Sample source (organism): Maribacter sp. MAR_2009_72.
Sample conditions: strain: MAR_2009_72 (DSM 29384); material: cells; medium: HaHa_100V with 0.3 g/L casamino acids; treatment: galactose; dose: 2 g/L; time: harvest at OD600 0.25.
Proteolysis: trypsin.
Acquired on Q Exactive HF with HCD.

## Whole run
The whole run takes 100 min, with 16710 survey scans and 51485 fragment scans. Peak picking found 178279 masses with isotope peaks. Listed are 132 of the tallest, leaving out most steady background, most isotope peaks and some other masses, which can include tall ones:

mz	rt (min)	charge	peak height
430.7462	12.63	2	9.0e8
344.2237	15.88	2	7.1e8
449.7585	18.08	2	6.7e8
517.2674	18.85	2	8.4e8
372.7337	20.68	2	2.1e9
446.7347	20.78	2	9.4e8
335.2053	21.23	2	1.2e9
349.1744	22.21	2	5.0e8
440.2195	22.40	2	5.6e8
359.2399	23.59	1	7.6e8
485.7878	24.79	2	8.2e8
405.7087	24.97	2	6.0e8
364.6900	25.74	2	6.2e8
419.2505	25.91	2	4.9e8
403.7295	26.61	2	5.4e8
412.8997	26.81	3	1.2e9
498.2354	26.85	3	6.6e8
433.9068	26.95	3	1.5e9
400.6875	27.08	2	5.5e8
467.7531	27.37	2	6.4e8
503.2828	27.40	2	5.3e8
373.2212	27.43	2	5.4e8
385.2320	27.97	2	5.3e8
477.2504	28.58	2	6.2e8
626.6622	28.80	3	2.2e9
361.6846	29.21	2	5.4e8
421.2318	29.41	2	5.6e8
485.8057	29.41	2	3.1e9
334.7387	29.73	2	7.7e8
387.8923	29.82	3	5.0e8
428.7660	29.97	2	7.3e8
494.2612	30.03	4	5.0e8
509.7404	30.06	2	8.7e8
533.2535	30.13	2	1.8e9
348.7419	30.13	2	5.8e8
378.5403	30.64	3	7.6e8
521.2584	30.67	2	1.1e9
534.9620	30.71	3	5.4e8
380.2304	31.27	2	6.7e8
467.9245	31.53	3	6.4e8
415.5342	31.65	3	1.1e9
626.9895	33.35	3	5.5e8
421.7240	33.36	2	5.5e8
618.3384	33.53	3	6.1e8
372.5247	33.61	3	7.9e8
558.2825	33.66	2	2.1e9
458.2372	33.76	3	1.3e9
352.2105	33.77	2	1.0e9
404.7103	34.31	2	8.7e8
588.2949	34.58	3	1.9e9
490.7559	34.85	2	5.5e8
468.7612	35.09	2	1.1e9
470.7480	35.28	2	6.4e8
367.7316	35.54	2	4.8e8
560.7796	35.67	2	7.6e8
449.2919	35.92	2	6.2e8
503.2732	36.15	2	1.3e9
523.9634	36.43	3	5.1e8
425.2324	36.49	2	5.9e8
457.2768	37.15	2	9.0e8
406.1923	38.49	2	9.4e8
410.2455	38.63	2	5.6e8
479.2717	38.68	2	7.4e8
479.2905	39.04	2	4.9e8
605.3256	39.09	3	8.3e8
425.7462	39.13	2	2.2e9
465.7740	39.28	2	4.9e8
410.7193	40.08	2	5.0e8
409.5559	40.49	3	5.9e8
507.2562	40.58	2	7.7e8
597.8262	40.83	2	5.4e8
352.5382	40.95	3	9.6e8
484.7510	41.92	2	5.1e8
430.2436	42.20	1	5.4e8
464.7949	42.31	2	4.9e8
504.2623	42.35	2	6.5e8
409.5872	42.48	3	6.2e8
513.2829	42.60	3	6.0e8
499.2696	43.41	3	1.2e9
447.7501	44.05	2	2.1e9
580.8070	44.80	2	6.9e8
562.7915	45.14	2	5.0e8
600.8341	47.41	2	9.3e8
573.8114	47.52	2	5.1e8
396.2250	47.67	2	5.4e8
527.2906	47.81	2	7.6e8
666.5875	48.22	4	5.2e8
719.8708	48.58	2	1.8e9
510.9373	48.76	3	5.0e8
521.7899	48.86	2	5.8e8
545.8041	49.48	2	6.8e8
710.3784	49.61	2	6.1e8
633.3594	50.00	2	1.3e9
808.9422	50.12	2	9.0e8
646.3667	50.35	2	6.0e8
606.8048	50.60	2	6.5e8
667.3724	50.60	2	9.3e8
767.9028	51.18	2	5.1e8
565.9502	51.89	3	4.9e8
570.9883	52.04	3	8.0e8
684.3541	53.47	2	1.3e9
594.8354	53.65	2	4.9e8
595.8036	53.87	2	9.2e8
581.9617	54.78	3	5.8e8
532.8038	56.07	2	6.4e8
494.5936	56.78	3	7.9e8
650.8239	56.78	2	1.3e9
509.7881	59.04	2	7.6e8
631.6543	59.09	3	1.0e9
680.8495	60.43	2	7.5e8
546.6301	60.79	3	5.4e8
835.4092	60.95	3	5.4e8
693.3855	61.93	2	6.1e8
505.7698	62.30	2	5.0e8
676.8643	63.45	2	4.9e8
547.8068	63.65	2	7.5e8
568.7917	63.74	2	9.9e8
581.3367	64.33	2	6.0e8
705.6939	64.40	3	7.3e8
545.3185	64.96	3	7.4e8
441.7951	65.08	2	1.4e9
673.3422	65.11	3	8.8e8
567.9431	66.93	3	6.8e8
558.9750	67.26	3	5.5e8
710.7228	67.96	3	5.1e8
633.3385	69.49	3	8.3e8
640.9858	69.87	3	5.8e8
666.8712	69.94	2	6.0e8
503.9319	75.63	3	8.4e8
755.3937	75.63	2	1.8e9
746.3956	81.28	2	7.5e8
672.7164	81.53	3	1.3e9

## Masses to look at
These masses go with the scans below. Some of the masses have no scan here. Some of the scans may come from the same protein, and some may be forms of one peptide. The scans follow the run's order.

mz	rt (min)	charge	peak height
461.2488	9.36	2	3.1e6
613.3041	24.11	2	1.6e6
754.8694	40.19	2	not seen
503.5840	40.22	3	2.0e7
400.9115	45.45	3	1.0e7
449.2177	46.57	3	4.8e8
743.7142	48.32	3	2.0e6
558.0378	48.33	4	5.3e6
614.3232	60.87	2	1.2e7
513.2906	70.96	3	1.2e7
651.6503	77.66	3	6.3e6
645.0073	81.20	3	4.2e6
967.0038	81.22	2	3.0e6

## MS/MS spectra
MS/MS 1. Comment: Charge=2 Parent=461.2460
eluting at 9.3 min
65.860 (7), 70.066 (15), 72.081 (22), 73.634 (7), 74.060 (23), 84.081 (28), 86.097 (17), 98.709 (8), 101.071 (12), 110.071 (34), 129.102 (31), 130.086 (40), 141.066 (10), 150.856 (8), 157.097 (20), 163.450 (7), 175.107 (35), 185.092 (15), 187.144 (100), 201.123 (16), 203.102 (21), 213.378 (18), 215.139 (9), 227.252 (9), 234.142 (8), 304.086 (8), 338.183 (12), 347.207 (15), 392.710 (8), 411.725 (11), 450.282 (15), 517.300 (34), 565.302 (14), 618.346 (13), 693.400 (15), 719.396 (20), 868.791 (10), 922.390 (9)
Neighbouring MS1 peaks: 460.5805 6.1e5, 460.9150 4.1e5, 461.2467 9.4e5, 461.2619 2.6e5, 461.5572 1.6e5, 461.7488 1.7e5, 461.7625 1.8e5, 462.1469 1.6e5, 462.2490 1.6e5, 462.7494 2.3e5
What each peak is: 517.30: y5; 618.35: y6 +T; 719.40: y7 +T; 203.10: b2 +TT; 129.10: y1-H2O; 130.09: y1-NH3; 185.09: b2-H2O; 74.06: a1; 175.11: a2; 70.07: Imm-P; 84.08: Imm-K-NH3
Putative peptide: TTTTPATTK - 70%

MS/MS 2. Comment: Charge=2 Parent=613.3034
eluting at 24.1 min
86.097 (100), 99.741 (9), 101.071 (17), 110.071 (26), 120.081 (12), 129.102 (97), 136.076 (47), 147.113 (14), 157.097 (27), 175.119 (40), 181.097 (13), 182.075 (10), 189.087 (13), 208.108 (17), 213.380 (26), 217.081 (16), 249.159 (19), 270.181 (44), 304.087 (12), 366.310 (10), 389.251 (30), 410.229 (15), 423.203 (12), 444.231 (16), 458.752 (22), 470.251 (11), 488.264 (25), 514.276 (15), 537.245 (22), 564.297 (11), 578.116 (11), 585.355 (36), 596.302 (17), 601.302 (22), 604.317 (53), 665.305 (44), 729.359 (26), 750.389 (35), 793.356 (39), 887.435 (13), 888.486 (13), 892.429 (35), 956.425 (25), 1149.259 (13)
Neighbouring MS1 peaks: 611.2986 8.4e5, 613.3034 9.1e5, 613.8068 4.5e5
What each peak is: 175.12: y1 +R; 423.20: y3 +TM(+15.99); 537.25: y4 +N; 665.31: y5 +Q; 793.36: y6 +Q; 956.43: y7 +Y; 157.10: b2 +GV; 270.18: b3 +L; 601.30: y5-CH4SO; 729.36: y6-CH4SO; 892.43: y7-CH4SO; 129.10: a2; 86.10: Imm-L/I; 101.07: Imm-Q; 136.08: Imm-Y
Putative peptide: GVLYQQNTM(+15.99)R - 99%

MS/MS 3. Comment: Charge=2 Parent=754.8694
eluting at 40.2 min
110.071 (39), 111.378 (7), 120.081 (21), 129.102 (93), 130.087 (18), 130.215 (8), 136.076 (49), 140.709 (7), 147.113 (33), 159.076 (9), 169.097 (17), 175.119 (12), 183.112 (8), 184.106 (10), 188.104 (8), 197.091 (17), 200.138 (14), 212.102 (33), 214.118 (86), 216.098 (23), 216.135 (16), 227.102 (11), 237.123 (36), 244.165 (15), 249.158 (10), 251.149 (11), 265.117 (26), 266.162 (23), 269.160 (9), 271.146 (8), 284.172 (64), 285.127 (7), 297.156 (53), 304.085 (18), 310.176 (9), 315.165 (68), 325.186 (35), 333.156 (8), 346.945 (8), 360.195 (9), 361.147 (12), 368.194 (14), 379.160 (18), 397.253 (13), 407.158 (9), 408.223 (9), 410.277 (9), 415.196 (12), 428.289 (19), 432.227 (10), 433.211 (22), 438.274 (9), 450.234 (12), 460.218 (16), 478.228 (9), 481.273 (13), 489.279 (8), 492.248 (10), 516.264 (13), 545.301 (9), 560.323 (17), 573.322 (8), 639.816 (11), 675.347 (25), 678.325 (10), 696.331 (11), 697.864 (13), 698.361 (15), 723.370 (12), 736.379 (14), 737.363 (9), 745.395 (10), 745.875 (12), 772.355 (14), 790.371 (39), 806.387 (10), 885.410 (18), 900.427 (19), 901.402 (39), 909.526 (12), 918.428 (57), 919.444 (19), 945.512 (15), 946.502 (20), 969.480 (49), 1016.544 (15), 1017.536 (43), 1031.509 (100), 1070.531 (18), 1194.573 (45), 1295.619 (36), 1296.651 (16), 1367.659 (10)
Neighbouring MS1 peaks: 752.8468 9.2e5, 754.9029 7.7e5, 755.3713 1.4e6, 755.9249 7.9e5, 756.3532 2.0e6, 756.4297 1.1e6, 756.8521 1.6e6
What each peak is: 147.11: y1 +K; 284.17: y2 +H; 397.25: y3 +L; 560.32: y4 +Y; 675.35: y5 +D; 790.37: y6 +D; 918.43: y7 +Q; 1031.51: y8 +L; 516.26: y8²⁺; 1194.57: y9 +Y; 1295.62: y10 +T; 214.12: b2 +VN; 315.17: b3 +T; 478.23: b4 +Y; 129.10: y1-H2O; 130.09: y1-NH3; 266.16: y2-H2O; 772.36: y6-H2O; 900.43: y7-H2O; 901.40: y7-NH3; 696.33: y11-H2O²⁺; 197.09: b2-NH3; 297.16: b3-H2O; 460.22: b4-H2O; 450.23: a4; 745.88: precursor-H2O²⁺; 188.10: internal NT-CO; 216.10: internal NT; 237.12: internal TY-CO; 251.15: internal LH; 265.12: internal TY; 361.15: internal NTY-H2O; 379.16: internal NTY; 492.25: internal NTYL; 110.07: Imm-H; 136.08: Imm-Y
Putative peptide: VNTYLQDDYLHK - 99%

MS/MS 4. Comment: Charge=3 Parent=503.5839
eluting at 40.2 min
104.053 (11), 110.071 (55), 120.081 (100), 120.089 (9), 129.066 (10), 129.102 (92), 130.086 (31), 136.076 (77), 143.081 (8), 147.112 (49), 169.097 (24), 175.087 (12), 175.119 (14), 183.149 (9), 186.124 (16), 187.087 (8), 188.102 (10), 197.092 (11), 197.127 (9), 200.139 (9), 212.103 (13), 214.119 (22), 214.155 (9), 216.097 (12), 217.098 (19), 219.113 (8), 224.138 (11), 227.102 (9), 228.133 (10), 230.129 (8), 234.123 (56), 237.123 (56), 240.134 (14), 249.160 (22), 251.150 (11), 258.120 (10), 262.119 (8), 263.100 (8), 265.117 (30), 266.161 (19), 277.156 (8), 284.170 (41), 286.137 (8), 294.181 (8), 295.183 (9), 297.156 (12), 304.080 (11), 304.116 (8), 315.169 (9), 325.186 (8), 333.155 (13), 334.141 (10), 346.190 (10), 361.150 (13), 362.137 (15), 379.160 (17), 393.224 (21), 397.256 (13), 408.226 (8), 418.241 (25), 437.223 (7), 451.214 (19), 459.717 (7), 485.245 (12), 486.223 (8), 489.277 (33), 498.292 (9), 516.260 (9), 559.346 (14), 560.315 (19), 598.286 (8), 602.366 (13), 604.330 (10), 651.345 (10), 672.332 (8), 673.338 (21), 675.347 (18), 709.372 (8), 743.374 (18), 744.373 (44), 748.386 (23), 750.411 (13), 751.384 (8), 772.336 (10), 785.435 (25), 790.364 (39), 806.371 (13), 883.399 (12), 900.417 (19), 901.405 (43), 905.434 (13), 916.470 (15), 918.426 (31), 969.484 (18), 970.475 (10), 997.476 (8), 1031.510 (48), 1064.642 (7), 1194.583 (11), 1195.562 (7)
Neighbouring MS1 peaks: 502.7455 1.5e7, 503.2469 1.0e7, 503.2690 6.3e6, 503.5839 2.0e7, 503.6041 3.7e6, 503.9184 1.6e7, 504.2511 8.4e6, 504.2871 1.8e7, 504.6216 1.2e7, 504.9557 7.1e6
Same neutral mass as scan 3, at another charge and at about the same time. The peaks in common include scan 3's y3, y4, y5, y6, y7, y8, y8²⁺ and y9.
What each peak is: 147.11: y1 +K; 284.17: y2 +H; 397.26: y3 +L; 560.32: y4 +Y; 675.35: y5 +D; 790.36: y6 +D; 918.43: y7 +Q; 459.72: y7²⁺; 1031.51: y8 +L; 516.26: y8²⁺; 1194.58: y9 +Y; 214.12: b2 +VN; 315.17: b3 +T; 129.10: y1-H2O; 130.09: y1-NH3; 266.16: y2-H2O; 900.42: y7-H2O; 901.41: y7-NH3; 197.09: b2-NH3; 297.16: b3-H2O; 186.12: a2; 361.15: internal NTY-H2O; 379.16: internal NTY; 110.07: Imm-H; 136.08: Imm-Y
Putative peptide: VNTYLQDDYLHK - 99%

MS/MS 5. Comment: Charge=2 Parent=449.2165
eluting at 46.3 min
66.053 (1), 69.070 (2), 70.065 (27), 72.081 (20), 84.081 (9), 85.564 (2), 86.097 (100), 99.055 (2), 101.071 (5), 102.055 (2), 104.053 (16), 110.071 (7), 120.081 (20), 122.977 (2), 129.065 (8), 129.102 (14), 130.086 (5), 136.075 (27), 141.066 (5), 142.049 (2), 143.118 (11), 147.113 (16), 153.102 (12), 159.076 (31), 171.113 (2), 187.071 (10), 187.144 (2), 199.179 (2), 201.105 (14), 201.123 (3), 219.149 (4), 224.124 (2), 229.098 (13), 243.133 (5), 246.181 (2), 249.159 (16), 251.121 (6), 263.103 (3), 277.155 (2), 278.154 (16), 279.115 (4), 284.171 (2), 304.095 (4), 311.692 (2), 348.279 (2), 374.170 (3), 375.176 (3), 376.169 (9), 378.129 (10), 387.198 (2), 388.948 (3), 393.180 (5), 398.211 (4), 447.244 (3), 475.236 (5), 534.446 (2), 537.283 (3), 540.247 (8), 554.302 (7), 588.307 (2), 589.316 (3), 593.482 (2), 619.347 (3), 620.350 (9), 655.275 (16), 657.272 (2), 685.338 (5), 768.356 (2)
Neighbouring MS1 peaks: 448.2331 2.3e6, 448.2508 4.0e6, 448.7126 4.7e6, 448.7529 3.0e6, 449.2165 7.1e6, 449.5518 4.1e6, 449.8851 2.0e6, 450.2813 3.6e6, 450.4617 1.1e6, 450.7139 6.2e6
What each peak is: 147.11: y1 +K; 278.15: y2 +M; 393.18: y3 +D; 540.25: y4 +F; 655.28: y5 +D; 768.36: y6 +I; 129.07: b2 +AG; 129.10: y1-H2O; 130.09: y1-NH3; 376.17: y6-NH3²⁺; 101.07: a2; 143.12: internal GI-CO; 171.11: internal GI; 263.10: internal DF; 378.13: internal DFD; 84.08: Imm-K-NH3; 86.10: Imm-L/I; 104.05: Imm-M; 120.08: Imm-F
Putative peptide: AGIDFDMK selected as M+1 - 99%

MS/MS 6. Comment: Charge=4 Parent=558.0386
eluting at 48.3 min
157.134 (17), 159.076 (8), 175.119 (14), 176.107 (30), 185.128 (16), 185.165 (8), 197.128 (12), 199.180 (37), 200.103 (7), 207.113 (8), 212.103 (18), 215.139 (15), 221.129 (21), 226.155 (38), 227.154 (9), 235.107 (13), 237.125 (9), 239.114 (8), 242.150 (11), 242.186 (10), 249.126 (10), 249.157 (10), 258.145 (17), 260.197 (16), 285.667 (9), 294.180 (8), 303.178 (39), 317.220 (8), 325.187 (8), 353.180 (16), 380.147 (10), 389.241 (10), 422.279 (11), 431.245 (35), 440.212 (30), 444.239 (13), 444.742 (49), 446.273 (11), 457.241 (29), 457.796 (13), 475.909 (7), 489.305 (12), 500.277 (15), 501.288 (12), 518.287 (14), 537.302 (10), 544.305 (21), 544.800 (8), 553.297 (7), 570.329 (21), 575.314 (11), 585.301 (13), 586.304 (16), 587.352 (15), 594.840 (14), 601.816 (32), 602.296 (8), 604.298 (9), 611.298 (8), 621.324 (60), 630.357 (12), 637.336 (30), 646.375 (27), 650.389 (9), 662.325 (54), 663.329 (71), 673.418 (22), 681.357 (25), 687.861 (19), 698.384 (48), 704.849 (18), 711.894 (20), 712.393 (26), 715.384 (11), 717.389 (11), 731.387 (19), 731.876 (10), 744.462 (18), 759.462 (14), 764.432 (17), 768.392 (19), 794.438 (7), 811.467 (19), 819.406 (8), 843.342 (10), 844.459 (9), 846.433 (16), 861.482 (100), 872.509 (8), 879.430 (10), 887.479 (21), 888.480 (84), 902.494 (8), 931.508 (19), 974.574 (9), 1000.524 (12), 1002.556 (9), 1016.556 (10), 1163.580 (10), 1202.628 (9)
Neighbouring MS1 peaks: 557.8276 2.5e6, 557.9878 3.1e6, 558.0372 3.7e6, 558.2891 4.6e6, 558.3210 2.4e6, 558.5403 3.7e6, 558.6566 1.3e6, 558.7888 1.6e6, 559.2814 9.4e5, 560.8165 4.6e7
What each peak is: 389.24: y3 +IEK; 518.29: y4 +E; 646.38: y5 +K; 759.46: y6 +I; 1016.56: y8 +QE; 544.31: y9²⁺ +A; 1202.63: y10 +D; 601.82: y10²⁺; 637.34: y11²⁺ +A; 687.86: y12²⁺ +T; 731.39: y13²⁺ +S; 663.33: y17³⁺; 242.19: b2 +KL; 621.32: b5 +YTD; 768.39: b6 +F; 258.15: y2-H2O; 500.28: y4-H2O; 604.30: b5-NH3; 380.15: internal YTD
Putative peptide: KLYTDFSTADAQEIKEIEK - 99%

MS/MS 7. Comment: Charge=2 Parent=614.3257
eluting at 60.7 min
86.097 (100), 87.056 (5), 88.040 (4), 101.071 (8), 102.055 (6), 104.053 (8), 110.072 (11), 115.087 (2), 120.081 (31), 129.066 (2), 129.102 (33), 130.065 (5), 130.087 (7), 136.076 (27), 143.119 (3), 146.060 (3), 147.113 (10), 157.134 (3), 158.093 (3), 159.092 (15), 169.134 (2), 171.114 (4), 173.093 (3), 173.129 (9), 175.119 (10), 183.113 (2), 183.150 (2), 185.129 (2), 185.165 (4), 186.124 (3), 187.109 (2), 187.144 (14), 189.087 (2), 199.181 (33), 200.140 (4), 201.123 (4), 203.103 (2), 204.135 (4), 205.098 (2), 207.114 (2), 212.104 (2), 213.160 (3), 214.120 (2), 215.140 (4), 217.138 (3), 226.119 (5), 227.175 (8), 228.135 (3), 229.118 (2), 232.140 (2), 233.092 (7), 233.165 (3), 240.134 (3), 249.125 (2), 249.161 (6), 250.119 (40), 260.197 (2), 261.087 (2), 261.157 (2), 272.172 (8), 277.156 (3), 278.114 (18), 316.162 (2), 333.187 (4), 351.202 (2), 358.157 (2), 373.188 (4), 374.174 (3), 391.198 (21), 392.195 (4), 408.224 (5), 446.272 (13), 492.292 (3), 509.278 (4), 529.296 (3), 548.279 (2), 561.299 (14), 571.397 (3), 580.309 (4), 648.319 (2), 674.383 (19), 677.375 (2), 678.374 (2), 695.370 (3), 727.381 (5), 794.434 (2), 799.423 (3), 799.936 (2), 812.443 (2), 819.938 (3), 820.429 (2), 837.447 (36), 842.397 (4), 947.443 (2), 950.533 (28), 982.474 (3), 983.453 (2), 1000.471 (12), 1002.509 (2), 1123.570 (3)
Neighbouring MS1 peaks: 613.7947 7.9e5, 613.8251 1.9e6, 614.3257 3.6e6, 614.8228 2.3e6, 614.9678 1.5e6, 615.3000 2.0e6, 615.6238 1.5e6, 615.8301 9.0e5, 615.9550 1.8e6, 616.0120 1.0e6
What each peak is: 175.12: y1 +R; 232.14: y2 +G; 333.19: y3 +T; 446.27: y4 +I; 561.30: y5 +D; 674.38: y6 +L; 837.45: y7 +Y; 950.53: y8 +L; 278.11: b2 +NY; 391.20: b3 +L; 158.09: y1-NH3; 316.16: y3-NH3; 261.09: b2-NH3; 373.19: b3-H2O; 374.17: b3-NH3; 87.06: a1; 250.12: a2; 187.14: internal IT-CO; 201.12: internal LD-CO; 215.14: internal IT; 229.12: internal LD; 249.16: internal YL-CO; 277.16: internal YL; 86.10: Imm-L/I; 88.04: Imm-D; 136.08: Imm-Y
Putative peptide: NYLYLDITGR - 90%

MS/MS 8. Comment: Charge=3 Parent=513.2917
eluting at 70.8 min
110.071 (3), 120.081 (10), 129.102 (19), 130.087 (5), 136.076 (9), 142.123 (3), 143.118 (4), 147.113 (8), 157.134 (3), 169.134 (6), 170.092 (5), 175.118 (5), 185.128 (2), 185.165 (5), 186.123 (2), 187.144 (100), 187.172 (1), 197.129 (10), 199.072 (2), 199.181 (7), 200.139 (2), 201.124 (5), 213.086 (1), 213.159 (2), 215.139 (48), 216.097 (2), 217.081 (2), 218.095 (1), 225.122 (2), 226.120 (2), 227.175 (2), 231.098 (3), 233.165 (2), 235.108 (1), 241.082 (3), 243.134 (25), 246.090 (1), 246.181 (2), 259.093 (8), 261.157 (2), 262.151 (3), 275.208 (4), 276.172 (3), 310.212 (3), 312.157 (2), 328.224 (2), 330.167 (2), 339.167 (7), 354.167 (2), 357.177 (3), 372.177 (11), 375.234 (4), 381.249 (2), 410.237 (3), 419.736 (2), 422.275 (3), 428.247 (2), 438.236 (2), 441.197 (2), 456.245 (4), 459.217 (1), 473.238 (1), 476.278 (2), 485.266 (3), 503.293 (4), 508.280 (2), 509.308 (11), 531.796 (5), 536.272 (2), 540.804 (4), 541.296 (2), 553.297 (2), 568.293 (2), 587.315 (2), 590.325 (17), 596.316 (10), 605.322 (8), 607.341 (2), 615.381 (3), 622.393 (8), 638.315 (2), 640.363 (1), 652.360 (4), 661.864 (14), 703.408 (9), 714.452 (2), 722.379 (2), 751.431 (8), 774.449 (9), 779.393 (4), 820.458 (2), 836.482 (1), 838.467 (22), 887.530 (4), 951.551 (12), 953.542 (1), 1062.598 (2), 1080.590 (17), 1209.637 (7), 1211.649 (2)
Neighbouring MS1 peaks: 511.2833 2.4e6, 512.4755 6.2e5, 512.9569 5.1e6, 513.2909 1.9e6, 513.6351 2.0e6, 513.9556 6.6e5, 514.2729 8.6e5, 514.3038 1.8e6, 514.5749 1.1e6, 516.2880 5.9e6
What each peak is: 147.11: y1 +K; 275.21: y2 +K; 422.28: y3 +F; 509.31: y4 +S; 622.39: y5 +L; 751.43: y6 +E; 838.47: y7 +S; 419.74: y7²⁺; 951.55: y8 +L; 476.28: y8²⁺; 1080.59: y9 +E; 540.80: y9²⁺; 1209.64: y10 +E; 605.32: y10²⁺; 661.86: y11²⁺ +I; 215.14: b2 +TL; 328.22: b3 +I; 129.10: y1-H2O; 130.09: y1-NH3; 820.46: y7-H2O; 531.80: y9-H2O²⁺; 596.32: y10-H2O²⁺; 197.13: b2-H2O; 310.21: b3-H2O; 568.29: b5-H2O; 187.14: a2; 199.07: internal SE-H2O; 199.18: internal LI-CO; 201.12: internal LS; 217.08: internal SE; 225.12: internal IE-H2O; 227.18: internal LI; 231.10: internal EE-CO; 235.11: internal SF; 241.08: internal EE-H2O; 243.13: internal IE; 259.09: internal EE; 276.17: internal FK; 312.16: internal ELS-H2O; 330.17: internal ELS; 354.17: internal IEE-H2O; 372.18: internal IEE; 120.08: Imm-F
Putative peptide: TLIEELSELSFKK selected as M+1 - 90%

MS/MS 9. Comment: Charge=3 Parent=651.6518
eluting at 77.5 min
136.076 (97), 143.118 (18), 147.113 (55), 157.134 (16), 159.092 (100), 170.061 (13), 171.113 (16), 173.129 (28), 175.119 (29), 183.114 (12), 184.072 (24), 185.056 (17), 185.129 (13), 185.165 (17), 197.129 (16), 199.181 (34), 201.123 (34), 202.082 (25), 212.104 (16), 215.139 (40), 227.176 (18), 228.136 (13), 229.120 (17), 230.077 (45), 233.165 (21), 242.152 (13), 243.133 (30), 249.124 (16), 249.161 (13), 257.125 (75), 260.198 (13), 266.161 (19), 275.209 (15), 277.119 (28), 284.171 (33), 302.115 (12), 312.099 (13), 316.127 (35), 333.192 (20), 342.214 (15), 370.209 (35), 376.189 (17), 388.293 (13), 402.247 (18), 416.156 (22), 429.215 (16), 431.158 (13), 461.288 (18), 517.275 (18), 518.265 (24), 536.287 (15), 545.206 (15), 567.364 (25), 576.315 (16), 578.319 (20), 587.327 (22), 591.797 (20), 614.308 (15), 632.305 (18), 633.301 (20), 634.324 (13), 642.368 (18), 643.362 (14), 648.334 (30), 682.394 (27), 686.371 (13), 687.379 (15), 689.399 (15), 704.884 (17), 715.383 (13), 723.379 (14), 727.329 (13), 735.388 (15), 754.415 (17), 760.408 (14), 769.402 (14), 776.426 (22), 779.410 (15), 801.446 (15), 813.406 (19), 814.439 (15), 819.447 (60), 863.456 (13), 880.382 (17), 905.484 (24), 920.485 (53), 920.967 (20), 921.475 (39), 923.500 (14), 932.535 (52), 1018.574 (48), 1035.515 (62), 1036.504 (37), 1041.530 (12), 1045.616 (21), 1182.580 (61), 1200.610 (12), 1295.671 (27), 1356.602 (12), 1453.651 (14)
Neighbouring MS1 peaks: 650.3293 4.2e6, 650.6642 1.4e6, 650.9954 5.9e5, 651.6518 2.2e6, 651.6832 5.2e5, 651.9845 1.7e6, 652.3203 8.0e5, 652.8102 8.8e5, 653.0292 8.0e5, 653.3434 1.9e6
What each peak is: 147.11: y1 +K; 333.19: y2 +W; 461.29: y3 +K; 576.32: y4 +D; 689.40: y5 +L; 776.43: y6 +S; 863.46: y7 +S; 920.49: y8 +G; 1035.52: y9 +D; 518.27: y9²⁺; 1182.58: y10 +F; 591.80: y10²⁺; 1295.67: y11 +L; 648.33: y11²⁺; 704.88: y12²⁺ +I; 769.40: y13²⁺ +E; 230.08: b2 +ND; 416.16: b3 +W; 545.21: b4 +E; 202.08: a2; 376.19: internal LFD; 429.22: internal WEI; 431.16: internal DWE; 159.09: Imm-W
Putative peptide: NDWEILFDGSSLDKWK - 99%

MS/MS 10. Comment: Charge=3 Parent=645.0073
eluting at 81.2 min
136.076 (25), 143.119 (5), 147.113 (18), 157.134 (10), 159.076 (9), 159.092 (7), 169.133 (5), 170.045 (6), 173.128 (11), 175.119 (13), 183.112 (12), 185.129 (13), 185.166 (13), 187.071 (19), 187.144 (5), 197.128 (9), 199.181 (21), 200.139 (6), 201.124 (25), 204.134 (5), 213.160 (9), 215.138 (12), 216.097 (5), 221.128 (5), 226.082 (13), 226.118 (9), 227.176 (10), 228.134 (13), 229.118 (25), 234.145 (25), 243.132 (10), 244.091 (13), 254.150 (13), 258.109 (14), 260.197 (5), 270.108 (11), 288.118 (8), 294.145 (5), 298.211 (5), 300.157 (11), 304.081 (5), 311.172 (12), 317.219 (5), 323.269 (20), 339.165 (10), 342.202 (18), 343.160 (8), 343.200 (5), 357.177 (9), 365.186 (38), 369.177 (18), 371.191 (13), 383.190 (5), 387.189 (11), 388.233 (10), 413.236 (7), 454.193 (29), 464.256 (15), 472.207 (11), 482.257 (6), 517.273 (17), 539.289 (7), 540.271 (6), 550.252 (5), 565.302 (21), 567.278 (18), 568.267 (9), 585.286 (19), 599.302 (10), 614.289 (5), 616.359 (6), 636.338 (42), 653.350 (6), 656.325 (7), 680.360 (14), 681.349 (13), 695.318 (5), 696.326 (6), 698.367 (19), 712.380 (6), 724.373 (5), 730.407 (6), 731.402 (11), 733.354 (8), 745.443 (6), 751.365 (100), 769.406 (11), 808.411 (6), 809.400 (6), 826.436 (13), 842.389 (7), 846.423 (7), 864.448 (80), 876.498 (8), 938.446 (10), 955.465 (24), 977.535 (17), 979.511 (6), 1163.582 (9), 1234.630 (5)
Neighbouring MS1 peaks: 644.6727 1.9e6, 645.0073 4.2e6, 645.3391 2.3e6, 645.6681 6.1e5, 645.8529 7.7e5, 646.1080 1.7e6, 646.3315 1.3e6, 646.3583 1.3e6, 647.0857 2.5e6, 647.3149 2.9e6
What each peak is: 147.11: y1 +K; 234.15: y2 +S; 365.19: y3 +M; 464.26: y4 +V; 565.30: y5 +T; 636.34: y6 +A; 751.37: y7 +D; 864.45: y8 +I; 977.54: y9 +I; 1163.58: y11 +GE; 1234.63: y12 +A; 244.09: b2 +EN; 357.18: b3 +I; 472.21: b4 +D; 585.29: b5 +L; 698.37: b6 +L; 769.41: b7 +A; 826.44: b8 +G; 955.47: b9 +E; 733.35: y7-H2O; 226.08: b2-H2O; 339.17: b3-H2O; 454.19: b4-H2O; 567.28: b5-H2O; 568.27: b5-NH3; 680.36: b6-H2O; 681.35: b6-NH3; 808.41: b8-H2O; 809.40: b8-NH3; 938.45: b9-NH3; 216.10: a2; 157.13: internal LA-CO; 159.08: internal GE-CO; 173.13: internal TV-CO; 183.11: internal TV-H2O; 185.13: internal LA; 187.07: internal GE; 199.18: internal LL-CO; 200.14: internal NI-CO; 201.12: internal TV; 215.14: internal EI-CO; 227.18: internal LL; 228.13: internal NI; 229.12: internal ID; 243.13: internal EI; 258.11: internal AGE; 270.11: internal DAT-H2O; 288.12: internal DAT; 298.21: internal LLA; 300.16: internal GEI; 342.20: internal IDL; 343.16: internal NID; 371.19: internal LAGE; 387.19: internal DATV
Putative peptide: ENIDLLAGEIIDATVMSK selected as M+1 - 99%

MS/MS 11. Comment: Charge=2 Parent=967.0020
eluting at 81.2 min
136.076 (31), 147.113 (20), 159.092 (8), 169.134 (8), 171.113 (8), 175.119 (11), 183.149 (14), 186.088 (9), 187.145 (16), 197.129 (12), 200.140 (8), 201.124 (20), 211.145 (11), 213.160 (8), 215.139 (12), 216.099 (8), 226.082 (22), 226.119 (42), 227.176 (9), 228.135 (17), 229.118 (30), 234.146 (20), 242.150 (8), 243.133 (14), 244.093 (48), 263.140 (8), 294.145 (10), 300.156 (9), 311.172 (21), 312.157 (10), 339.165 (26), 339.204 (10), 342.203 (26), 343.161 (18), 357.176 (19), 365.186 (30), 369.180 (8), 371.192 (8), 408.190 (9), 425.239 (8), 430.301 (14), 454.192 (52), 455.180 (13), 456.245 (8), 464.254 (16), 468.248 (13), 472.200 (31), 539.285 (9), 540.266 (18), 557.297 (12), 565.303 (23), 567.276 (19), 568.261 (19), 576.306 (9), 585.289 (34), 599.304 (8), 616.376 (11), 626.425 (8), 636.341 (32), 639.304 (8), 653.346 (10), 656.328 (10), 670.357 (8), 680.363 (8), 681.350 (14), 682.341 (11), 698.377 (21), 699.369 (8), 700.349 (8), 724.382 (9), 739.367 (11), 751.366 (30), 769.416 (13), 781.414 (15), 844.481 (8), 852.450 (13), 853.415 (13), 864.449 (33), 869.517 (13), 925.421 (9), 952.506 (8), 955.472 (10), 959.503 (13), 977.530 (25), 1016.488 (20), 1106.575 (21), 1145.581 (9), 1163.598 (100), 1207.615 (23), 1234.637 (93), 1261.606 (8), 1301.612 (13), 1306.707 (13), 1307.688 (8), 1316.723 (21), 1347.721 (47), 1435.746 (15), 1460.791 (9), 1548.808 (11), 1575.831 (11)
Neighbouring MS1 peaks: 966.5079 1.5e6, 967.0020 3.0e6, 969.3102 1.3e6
What each peak is: 147.11: y1 +K; 234.15: y2 +S; 365.19: y3 +M; 464.25: y4 +V; 565.30: y5 +T; 636.34: y6 +A; 751.37: y7 +D; 864.45: y8 +I; 977.53: y9 +I; 1106.58: y10 +E; 1163.60: y11 +G; 1234.64: y12 +A; 1347.72: y13 +L; 1460.79: y14 +L; 1575.83: y15 +D; 244.09: b2 +EN; 357.18: b3 +I; 472.20: b4 +D; 585.29: b5 +L; 698.38: b6 +L; 769.42: b7 +A; 955.47: b9 +GE; 1145.58: y11-H2O; 226.08: b2-H2O; 339.17: b3-H2O; 454.19: b4-H2O; 455.18: b4-NH3; 567.28: b5-H2O; 568.26: b5-NH3; 680.36: b6-H2O; 681.35: b6-NH3; 216.10: a2; 557.30: a5; 200.14: internal NI-CO; 201.12: internal TV; 215.14: internal EI-CO; 227.18: internal LL; 228.14: internal NI; 229.12: internal ID; 242.15: internal LAG; 243.13: internal EI; 300.16: internal GEI; 342.20: internal IDL; 343.16: internal NID; 371.19: internal LAGE; 456.25: internal NIDL
Putative peptide: ENIDLLAGEIIDATVMSK selected as M+1 - 99%

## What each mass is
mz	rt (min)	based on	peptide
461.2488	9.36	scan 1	TTTTPATTK (uncertain)
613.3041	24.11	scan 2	GVLYQQNTM(+15.99)R
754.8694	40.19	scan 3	VNTYLQDDYLHK
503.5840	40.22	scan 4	VNTYLQDDYLHK
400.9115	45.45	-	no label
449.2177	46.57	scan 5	AGIDFDMK selected as M+1
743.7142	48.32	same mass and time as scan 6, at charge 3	KLYTDFSTADAQEIKEIEK
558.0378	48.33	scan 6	KLYTDFSTADAQEIKEIEK
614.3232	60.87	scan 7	NYLYLDITGR
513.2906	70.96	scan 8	TLIEELSELSFKK selected as M+1
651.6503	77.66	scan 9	NDWEILFDGSSLDKWK
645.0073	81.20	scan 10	ENIDLLAGEIIDATVMSK selected as M+1
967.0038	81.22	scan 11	ENIDLLAGEIIDATVMSK selected as M+1